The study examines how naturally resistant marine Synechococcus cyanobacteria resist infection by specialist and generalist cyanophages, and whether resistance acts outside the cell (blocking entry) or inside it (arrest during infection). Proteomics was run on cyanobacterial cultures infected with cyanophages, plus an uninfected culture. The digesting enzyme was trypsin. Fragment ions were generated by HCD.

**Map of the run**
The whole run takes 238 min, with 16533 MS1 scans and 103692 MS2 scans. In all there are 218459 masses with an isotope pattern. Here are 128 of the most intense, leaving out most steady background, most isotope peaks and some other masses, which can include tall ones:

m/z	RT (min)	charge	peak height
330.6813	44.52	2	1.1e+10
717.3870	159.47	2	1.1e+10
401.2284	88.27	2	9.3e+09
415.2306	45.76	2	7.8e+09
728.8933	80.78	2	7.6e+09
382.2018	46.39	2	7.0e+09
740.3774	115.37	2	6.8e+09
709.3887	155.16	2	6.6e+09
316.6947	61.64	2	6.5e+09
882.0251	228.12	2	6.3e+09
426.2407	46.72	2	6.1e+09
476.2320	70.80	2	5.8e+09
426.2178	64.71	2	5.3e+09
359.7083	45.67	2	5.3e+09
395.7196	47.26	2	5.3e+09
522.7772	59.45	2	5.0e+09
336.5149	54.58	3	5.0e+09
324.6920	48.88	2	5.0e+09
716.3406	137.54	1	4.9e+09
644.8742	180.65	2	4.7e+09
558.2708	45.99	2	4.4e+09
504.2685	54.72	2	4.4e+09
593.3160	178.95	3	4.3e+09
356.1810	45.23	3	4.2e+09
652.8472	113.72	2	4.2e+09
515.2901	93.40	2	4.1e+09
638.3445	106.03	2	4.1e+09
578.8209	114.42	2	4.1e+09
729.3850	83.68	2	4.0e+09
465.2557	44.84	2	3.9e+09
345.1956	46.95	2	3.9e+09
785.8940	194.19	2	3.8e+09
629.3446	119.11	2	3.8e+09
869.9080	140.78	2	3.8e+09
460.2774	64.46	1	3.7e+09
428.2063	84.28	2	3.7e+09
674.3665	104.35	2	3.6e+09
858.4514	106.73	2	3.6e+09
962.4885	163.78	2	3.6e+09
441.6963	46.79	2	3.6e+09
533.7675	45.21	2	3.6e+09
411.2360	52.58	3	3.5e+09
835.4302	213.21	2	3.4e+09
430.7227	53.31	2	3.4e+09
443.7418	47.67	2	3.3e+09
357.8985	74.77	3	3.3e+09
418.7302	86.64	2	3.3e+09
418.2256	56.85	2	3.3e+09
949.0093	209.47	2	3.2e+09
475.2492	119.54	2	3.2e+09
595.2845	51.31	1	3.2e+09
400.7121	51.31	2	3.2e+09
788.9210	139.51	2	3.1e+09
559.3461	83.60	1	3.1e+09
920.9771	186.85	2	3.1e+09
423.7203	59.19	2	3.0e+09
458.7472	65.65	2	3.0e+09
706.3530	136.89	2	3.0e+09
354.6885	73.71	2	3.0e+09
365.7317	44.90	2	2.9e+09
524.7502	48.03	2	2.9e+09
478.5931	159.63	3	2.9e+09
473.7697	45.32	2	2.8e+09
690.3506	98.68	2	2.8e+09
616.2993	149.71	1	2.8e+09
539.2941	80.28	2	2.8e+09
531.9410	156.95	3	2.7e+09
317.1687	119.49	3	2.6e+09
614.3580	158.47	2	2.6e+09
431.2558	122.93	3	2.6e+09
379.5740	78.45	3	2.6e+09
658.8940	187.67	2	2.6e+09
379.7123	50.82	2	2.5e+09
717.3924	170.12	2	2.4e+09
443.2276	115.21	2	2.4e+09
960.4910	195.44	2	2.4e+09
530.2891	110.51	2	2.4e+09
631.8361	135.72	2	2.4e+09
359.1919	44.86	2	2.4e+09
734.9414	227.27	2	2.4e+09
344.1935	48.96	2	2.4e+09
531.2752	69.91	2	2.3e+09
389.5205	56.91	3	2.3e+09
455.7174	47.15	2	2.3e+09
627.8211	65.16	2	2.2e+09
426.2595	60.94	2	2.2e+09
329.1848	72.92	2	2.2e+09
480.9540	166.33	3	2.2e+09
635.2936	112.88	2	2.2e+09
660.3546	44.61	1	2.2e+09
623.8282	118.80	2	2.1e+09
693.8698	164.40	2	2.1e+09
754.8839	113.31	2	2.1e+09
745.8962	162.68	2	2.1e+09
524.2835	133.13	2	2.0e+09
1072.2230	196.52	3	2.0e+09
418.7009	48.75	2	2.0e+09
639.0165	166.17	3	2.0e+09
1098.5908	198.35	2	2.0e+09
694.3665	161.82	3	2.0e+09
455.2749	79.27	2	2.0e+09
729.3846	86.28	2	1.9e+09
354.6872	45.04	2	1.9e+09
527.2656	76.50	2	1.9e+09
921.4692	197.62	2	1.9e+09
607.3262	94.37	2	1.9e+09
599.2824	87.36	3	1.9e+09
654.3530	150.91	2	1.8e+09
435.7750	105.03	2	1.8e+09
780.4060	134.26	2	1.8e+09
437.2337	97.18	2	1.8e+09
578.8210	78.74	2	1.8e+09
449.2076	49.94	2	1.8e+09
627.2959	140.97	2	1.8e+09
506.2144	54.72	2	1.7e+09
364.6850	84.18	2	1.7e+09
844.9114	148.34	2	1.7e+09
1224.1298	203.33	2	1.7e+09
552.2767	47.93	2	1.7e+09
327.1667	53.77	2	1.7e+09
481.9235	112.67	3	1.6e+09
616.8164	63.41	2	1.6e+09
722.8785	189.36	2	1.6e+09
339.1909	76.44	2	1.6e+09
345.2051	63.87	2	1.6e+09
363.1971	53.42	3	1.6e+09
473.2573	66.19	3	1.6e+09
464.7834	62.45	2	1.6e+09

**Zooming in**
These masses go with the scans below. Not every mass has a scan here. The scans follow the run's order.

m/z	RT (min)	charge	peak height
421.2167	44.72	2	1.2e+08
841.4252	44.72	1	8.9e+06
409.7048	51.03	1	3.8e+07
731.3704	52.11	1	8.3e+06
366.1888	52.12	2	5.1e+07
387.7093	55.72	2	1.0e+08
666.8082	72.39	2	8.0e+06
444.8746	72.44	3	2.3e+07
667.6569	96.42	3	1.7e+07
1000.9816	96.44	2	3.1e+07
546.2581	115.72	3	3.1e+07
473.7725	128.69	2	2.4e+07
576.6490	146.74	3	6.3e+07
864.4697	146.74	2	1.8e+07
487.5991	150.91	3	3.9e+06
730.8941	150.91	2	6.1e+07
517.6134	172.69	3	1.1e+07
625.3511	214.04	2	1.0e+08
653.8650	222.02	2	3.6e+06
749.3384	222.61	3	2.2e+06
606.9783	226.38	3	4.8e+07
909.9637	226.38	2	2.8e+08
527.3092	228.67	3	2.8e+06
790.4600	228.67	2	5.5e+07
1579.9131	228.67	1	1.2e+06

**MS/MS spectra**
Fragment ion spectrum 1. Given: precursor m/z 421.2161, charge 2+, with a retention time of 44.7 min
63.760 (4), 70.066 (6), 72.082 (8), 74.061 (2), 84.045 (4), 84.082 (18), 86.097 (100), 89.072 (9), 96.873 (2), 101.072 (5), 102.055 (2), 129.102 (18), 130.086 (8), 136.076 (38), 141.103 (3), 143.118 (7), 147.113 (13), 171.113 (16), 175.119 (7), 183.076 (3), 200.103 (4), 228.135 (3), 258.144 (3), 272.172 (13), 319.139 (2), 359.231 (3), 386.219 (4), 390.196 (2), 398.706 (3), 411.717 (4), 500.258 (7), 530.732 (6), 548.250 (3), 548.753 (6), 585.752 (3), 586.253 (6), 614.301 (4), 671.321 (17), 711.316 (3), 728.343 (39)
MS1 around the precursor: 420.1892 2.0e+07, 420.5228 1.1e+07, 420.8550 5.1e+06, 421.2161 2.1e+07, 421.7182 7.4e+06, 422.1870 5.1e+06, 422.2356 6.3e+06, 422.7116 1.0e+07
Matched peaks:
y1 175.119
y2 272.172
y3 386.219
y4 500.258
y5 614.301
y6 671.321
y7 728.343
b2 171.113
b3 228.135
y7-17 711.316
a2 143.118
P immonium 70.066
L/I immonium 86.097
Peptide matches:
#1 LGGNNNPR: 99%

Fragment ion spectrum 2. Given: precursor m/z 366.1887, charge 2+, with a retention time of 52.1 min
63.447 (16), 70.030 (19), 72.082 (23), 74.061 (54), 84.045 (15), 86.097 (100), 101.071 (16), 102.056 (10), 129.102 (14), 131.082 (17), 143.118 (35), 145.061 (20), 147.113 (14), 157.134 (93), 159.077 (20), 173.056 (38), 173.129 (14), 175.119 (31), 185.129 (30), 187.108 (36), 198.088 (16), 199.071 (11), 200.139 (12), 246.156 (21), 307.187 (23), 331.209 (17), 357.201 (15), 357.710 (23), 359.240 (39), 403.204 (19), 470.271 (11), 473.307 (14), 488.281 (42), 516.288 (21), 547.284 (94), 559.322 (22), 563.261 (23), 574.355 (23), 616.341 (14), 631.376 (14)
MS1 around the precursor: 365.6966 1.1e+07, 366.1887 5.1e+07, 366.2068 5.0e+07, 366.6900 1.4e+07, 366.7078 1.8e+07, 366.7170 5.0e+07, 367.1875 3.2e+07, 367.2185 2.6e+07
Matched peaks:
y1 175.119
y2 246.156
y3 359.240
y4 488.281
y5 559.322
y6 616.341
b2 173.056
y4-18 470.271
a2 145.061
E-18 immonium 84.045
L/I immonium 86.097
E immonium 102.056
Peptide matches:
#1 DGAELAR: 99%

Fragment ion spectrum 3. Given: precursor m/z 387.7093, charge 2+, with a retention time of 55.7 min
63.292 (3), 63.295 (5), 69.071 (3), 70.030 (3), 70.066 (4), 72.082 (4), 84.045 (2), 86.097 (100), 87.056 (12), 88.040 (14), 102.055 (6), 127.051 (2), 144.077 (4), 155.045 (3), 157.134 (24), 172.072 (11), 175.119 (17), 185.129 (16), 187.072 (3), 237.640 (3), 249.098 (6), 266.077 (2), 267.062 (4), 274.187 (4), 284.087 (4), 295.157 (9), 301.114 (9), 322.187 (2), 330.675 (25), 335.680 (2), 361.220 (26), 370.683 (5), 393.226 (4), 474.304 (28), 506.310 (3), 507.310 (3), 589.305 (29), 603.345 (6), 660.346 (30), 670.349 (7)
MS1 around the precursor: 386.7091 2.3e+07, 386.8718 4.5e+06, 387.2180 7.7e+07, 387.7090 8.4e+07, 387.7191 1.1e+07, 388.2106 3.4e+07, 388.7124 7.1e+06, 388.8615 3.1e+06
Matched peaks:
y1 175.119
y2 274.187
y3 361.220
y4 474.304
y5 603.345
b2 172.072
b3 301.114
b2-17 155.045
b3-17 284.087
a1 87.056
a2 144.077
int(GE) 187.072
V immonium 72.082
E-18 immonium 84.045
L/I immonium 86.097
E immonium 102.055
Peptide matches:
#1 NGEISVR: 99%

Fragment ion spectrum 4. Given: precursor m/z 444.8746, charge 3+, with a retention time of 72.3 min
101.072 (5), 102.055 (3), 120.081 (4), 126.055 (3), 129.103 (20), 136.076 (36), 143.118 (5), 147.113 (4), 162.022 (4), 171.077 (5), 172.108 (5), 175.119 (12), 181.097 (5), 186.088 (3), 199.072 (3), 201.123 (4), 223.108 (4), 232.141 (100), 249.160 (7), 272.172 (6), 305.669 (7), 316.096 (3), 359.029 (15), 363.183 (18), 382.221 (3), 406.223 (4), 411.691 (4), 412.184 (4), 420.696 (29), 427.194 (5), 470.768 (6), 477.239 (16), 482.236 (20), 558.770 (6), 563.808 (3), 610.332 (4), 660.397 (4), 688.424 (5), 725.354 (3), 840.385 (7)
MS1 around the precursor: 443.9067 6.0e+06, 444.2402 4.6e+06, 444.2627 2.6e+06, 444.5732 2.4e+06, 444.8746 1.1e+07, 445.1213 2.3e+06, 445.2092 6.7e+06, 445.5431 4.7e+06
Matched peaks:
y1 175.119
y4 482.236
y5 610.332
y5^2+ 305.669
y6 725.354
y6^2+ 363.183
y7 840.385
y7^2+ 420.696
y8^2+ 477.239
y9^2+ 558.770
y7-18^2+ 411.691
y7-17^2+ 412.184
b2-18 199.072
a1 102.055
Y immonium 136.076
Peptide matches:
#1 ESYIDDKGSYR: 99%

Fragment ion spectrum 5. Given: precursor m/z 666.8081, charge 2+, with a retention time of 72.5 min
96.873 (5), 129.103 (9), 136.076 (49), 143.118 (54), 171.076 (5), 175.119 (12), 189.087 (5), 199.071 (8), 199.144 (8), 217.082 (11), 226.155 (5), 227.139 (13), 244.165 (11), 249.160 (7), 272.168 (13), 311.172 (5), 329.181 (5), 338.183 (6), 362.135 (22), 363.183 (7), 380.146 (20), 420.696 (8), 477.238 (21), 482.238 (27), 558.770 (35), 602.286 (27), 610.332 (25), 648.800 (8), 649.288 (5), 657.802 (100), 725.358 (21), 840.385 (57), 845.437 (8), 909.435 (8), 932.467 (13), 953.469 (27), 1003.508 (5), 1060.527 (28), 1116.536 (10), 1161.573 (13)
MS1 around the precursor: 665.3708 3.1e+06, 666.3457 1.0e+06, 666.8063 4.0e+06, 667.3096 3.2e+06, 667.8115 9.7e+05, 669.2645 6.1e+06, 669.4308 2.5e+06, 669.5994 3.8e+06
Same neutral mass as scan 4, in a different charge state and at about the same time. Recurring here: scan 4's y4, y5, y6, y6^2+, y7, y7^2+, y8^2+ and y9^2+.
Matched peaks:
y1 175.119
y2 338.183
y4 482.238
y5 610.332
y6 725.358
y6^2+ 363.183
y7 840.385
y7^2+ 420.696
y8 953.469
y8^2+ 477.238
y9 1116.536
y9^2+ 558.770
y10^2+ 602.286
b2 217.082
b3 380.146
b2-18 199.071
b3-18 362.135
a2 189.087
p-18^2+ 657.802
Y immonium 136.076
Peptide matches:
#1 ESYIDDKGSYR: 99%

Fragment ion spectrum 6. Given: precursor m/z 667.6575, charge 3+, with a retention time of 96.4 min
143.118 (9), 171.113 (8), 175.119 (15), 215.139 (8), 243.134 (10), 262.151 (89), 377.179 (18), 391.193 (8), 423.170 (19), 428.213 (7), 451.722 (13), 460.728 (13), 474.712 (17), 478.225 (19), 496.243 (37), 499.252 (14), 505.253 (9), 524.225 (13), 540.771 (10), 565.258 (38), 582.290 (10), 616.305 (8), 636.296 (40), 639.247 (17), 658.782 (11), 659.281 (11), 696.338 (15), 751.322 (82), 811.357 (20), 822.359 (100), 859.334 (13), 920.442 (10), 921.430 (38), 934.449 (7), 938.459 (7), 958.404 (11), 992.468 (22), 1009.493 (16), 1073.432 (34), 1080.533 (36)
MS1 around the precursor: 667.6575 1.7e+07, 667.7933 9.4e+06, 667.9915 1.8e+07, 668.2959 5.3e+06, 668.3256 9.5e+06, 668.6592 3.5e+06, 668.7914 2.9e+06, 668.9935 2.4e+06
Matched peaks:
y1 175.119
y3 391.193
y4 478.225
y5 565.258
y6 636.296
y7 751.322
y8 822.359
y9 921.430
y10 992.468
b2 243.134
b4 428.213
b5 499.252
b10 938.459
b11 1009.493
b12 1080.533
b10-18 920.442
a2 215.139
int(AV-28) 143.118
int(AV) 171.113
Peptide matches:
#1 LEGQAPAPSSAAVADASSSER: 99%

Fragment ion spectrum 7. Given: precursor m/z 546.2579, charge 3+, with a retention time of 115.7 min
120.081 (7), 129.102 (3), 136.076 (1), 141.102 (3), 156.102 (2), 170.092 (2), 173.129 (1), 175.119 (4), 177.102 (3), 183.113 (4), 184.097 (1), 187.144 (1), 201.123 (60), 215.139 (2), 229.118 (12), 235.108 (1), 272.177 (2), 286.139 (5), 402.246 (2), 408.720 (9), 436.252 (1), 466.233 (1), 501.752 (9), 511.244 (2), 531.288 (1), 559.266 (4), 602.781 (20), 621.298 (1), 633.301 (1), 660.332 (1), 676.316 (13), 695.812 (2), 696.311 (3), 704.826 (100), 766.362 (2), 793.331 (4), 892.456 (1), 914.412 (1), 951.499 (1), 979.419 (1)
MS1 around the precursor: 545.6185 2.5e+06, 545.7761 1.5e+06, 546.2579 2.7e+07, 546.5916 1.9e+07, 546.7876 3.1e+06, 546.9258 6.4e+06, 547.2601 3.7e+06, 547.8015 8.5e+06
Matched peaks:
y1 175.119
y3 402.246
y4 531.288
y5 660.332
y6^2+ 408.720
y7^2+ 466.233
y8^2+ 501.752
y9^2+ 559.266
y10^2+ 602.781
y11^2+ 676.316
y12^2+ 704.826
b2 229.118
b3 286.139
y12-17^2+ 696.311
a2 201.123
int(FS) 235.108
F immonium 120.081
Peptide matches:
#1 DLGFSDADREENIR: 99%

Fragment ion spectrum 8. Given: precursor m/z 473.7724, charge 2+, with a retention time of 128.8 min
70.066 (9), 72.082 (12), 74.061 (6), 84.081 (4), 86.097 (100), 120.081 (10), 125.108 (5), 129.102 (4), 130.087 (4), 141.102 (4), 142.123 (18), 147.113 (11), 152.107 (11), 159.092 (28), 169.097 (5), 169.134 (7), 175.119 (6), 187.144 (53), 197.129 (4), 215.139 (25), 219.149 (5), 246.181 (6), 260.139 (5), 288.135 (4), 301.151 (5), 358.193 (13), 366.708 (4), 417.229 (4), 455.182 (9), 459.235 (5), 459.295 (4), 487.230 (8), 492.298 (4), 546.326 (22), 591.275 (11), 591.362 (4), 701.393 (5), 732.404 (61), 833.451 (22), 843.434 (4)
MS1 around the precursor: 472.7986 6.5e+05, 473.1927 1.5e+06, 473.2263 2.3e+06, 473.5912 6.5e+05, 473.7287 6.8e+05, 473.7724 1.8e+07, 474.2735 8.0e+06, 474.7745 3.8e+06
Matched peaks:
y1 147.113
y2 246.181
y4 459.295
y5 546.326
y6 732.404
y6^2+ 366.708
y7 833.451
y7^2+ 417.229
b2 215.139
y1-18 129.102
y1-17 130.087
y6-17^2+ 358.193
b2-18 197.129
a2 187.144
int(TW-28) 260.139
int(TW) 288.135
int(SNV) 301.151
int(WSNV) 487.230
V immonium 72.082
T immonium 74.061
K-17 immonium 84.081
L/I immonium 86.097
W immonium 159.092
Peptide matches:
#1 LTWSNVVK: 99%

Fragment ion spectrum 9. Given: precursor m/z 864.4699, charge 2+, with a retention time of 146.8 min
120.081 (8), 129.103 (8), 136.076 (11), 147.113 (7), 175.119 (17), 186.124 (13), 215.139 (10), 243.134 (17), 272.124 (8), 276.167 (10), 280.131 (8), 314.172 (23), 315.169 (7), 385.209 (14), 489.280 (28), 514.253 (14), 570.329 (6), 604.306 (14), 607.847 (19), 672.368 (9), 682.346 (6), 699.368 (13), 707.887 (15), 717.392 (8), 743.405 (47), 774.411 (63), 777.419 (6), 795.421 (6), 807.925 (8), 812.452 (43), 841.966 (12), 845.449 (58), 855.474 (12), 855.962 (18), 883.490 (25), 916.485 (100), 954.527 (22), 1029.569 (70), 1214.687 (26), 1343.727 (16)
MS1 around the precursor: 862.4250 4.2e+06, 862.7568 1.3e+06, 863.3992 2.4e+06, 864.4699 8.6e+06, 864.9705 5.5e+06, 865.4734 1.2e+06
Matched peaks:
y1 175.119
y2 276.167
y4 489.280
y5 604.306
y6 717.392
y7 774.411
y8 845.449
y9 916.485
y10 1029.569
y11 1214.687
y11^2+ 607.847
y12 1343.727
y12^2+ 672.368
y13^2+ 707.887
y14^2+ 743.405
y15^2+ 807.925
b2 243.134
b3 314.172
b4 385.209
b5 514.253
b6 699.368
b7 812.452
b8 883.490
b9 954.527
b15^2+ 777.419
b6-17 682.346
b7-17 795.421
a2 215.139
p-17^2+ 855.962
int(EAA) 272.124
int(EK[+57.0215]) 315.169
Peptide matches:
#1 LEAAEK[+57.0215]LAAGLDNVTR: 90%

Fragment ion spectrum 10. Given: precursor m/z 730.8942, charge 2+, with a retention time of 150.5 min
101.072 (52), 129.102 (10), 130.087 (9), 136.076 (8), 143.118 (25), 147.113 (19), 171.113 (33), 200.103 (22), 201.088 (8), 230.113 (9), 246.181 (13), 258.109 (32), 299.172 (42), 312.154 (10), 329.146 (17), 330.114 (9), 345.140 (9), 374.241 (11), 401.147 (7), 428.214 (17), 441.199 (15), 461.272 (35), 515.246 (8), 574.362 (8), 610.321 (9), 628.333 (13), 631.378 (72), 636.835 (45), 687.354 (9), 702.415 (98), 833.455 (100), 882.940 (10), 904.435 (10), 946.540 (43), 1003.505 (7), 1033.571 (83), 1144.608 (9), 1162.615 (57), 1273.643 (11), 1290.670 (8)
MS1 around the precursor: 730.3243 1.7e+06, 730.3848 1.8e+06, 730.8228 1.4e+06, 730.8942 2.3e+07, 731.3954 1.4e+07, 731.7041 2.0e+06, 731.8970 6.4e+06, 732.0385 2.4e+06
Matched peaks:
y1 147.113
y2 246.181
y3 374.241
y4 461.272
y5 574.362
y6 631.378
y7 702.415
y8 833.455
y9 946.540
y10 1033.571
y11 1162.615
y12 1290.670
b2 171.113
b3 299.172
b4 428.214
b5 515.246
b6 628.333
y1-18 129.102
y1-17 130.087
y11-18 1144.608
y12-17 1273.643
y12-18^2+ 636.835
b6-18 610.321
a2 143.118
int(AQ) 200.103
int(QE-28) 230.113
int(QE) 258.109
int(AQE) 329.146
int(QES) 345.140
Q immonium 101.072
Peptide matches:
#1 VAQESLMAGLSQVK: 99%

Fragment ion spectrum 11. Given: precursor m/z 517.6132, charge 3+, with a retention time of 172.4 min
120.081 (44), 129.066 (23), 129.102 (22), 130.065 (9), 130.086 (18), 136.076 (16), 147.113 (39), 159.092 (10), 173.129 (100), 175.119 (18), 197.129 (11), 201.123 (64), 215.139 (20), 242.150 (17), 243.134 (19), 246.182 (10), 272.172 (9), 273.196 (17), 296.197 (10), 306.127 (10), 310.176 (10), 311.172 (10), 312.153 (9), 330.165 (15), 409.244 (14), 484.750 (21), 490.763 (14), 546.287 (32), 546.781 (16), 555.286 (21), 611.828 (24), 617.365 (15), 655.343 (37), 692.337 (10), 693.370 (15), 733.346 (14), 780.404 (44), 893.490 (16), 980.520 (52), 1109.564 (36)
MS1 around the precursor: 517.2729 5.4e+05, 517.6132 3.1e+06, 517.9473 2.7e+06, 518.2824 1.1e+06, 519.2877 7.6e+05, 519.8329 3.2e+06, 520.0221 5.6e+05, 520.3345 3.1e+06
Matched peaks:
y1 147.113
y2 246.182
y3 409.244
y5 693.370
y6 780.404
y7 893.490
y8 980.520
y8^2+ 490.763
y9 1109.564
y9^2+ 555.286
y10^2+ 611.828
y11^2+ 655.343
b2 129.066
b3 242.150
y1-18 129.102
y1-17 130.086
b4-18 311.172
int(LS-28) 173.129
int(LS) 201.123
int(LE-28) 215.139
int(LE) 243.134
int(SLE-18) 312.153
int(SLE) 330.165
F immonium 120.081
Y immonium 136.076
Peptide matches:
#1 GALSLESLSFHYVK: 99%

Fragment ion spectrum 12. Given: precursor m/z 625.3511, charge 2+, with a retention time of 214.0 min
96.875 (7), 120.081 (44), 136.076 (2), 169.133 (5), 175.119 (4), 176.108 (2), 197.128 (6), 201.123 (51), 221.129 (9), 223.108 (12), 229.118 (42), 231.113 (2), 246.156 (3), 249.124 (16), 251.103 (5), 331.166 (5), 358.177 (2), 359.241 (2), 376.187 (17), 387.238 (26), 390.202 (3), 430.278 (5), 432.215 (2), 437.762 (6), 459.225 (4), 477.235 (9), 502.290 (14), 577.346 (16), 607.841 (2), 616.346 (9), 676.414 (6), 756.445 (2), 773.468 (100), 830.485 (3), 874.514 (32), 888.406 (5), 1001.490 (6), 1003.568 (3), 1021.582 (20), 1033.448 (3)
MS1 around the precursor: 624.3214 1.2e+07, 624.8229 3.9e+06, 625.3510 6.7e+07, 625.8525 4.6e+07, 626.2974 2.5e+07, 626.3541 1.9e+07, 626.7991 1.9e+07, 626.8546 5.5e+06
Matched peaks:
y1 175.119
y2 246.156
y3 359.241
y4 430.278
y5 577.346
y6 676.414
y7 773.468
y7^2+ 387.238
y8 874.514
y8^2+ 437.762
y9 1021.582
b2 229.118
b3 376.187
b4 477.235
y7-17 756.445
y9-18 1003.568
y9-18^2+ 502.290
b3-18 358.177
b4-18 459.225
a2 201.123
p-18^2+ 616.346
int(PV-28) 169.133
int(PV) 197.128
int(FT-28) 221.129
int(FT-18) 231.113
int(FT) 249.124
F immonium 120.081
Peptide matches:
#1 DLFTPVFAIAR: 99%

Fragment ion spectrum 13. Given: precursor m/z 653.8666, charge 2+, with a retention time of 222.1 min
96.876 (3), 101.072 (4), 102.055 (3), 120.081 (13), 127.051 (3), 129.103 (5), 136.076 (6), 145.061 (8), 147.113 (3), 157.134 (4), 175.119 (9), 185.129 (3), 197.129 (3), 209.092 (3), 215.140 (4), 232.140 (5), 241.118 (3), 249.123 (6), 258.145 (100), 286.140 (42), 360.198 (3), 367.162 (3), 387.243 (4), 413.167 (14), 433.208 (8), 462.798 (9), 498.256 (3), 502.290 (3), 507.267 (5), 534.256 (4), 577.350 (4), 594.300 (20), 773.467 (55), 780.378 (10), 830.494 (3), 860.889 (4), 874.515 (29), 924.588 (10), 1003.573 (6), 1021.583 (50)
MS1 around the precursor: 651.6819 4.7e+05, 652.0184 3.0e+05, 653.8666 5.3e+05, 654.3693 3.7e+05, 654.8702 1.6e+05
Matched peaks:
y1 175.119
y5 577.350
y7 773.467
y8 874.515
y9 1021.583
b2 286.140
b3 433.208
b4 534.256
y9-18 1003.573
y9-18^2+ 502.290
a1 145.061
a2 258.145
int(AI-28) 157.134
int(AI) 185.129
int(PV) 197.129
int(FT) 249.123
F immonium 120.081
Peptide matches:
#1 [+57.0215]-DLFTPVFAIAR: 20%
#2 D[+57.0215]LFTPVFAIAR: 15%
Localization is not certain.

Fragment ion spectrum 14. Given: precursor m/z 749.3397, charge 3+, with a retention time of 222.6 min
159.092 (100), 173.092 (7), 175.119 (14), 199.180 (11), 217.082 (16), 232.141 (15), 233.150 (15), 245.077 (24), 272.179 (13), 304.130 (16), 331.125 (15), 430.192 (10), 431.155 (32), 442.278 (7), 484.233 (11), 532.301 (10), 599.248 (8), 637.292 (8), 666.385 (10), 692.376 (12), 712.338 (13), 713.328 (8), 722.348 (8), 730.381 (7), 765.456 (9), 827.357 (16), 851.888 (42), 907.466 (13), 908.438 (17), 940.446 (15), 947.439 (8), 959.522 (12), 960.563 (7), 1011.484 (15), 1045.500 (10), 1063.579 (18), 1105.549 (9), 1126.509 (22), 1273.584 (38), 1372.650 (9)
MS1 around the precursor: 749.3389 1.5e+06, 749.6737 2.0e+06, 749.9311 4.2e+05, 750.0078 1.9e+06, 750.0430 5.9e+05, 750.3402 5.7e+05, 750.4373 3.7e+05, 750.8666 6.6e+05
Matched peaks:
y1 175.119
y2 232.141
y4 484.233
y5 599.248
y6 712.338
y7 827.357
y8 940.446
y9 1011.484
y10 1126.509
y11 1273.584
y11^2+ 637.292
y12 1372.650
y13^2+ 722.348
y16^2+ 851.888
y17^2+ 908.438
b2 245.077
b3 431.155
a2 217.082
int(GSDA) 331.125
W immonium 159.092
Peptide matches:
#1 DEWLGSDAVFDALDLDHDGR: 99%

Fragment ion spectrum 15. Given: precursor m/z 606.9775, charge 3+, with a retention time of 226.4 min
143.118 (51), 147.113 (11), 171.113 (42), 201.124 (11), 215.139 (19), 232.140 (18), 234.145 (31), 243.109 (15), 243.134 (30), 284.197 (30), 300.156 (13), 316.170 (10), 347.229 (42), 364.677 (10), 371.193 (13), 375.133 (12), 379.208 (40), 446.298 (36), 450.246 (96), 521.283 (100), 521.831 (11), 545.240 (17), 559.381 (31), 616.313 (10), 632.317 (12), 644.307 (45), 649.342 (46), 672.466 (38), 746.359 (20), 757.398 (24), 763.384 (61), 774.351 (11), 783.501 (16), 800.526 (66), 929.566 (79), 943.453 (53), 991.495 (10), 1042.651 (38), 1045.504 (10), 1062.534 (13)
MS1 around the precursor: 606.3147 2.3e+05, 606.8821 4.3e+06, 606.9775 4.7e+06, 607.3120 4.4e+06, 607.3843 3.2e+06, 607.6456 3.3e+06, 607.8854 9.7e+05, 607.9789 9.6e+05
Matched peaks:
y2 232.140
y3 379.208
y4 450.246
y5 521.283
y6 649.342
y7 763.384
y9 991.495
y10 1062.534
b2 171.113
b5 545.240
b6 644.307
b7 757.398
b9 943.453
y6-17 632.317
y7-17 746.359
y10-17 1045.504
a2 143.118
a6 616.313
int(NQ) 243.109
int(IAD) 300.156
int(VDC[+57.0215]) 375.133
Peptide matches:
#1 LGVDC[+57.0215]VIADINQAAFGR: 99%
Another precursor seems to contribute: GLLEQLLVLSK (2+), giving y1 147.113, y2 234.145, b3 284.197, y3 347.229, y4 446.298, y5 559.381, y6 672.466, y7 800.526, y8 929.566, y9 1042.651

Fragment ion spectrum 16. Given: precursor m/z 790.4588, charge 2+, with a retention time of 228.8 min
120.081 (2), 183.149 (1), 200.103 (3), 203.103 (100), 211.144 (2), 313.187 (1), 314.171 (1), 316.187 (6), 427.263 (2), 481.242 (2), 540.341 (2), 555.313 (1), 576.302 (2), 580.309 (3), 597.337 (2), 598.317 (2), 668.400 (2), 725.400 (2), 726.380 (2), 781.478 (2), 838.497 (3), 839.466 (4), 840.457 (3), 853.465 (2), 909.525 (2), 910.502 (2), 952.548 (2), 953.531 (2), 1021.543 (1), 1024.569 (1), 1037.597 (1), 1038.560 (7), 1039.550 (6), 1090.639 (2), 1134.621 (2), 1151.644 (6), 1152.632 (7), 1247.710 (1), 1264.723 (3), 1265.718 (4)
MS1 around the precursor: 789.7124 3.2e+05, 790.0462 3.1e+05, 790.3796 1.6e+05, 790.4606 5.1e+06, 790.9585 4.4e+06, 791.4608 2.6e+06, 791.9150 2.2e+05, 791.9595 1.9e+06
Matched peaks:
y2 203.103
y3 316.187
b3 200.103
b4 313.187
b7 597.337
b8 725.400
b10 909.525
b11 1038.560
b12 1151.644
b13 1264.723
b6-17 481.242
b7-17 580.309
b12-17 1134.621
b13-17 1247.710
int(LP-28) 183.149
int(LP) 211.144
int(LAE) 314.171
Peptide matches:
#1 GAALNAVQLAELLLPS: 99%

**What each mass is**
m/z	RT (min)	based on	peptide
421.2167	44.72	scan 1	LGGNNNPR
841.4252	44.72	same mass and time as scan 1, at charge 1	LGGNNNPR
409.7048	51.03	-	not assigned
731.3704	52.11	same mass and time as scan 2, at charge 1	DGAELAR
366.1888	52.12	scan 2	DGAELAR
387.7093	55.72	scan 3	NGEISVR
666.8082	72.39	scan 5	ESYIDDKGSYR
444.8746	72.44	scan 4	ESYIDDKGSYR
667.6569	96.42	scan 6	LEGQAPAPSSAAVADASSSER
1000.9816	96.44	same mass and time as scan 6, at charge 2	LEGQAPAPSSAAVADASSSER
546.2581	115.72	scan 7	DLGFSDADREENIR
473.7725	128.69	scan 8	LTWSNVVK
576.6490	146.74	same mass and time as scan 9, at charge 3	LEAAEK[+57.0215]LAAGLDNVTR
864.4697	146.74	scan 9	LEAAEK[+57.0215]LAAGLDNVTR
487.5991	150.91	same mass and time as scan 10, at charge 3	VAQESLMAGLSQVK
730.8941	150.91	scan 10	VAQESLMAGLSQVK
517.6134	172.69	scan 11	GALSLESLSFHYVK
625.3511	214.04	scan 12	DLFTPVFAIAR
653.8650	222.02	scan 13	[+57.0215]-DLFTPVFAIAR (only a guess)
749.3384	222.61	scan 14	DEWLGSDAVFDALDLDHDGR
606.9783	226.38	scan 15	LGVDC[+57.0215]VIADINQAAFGR
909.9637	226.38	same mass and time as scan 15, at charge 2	LGVDC[+57.0215]VIADINQAAFGR
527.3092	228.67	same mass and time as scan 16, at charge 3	GAALNAVQLAELLLPS
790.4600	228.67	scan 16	GAALNAVQLAELLLPS
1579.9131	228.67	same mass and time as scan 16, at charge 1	GAALNAVQLAELLLPS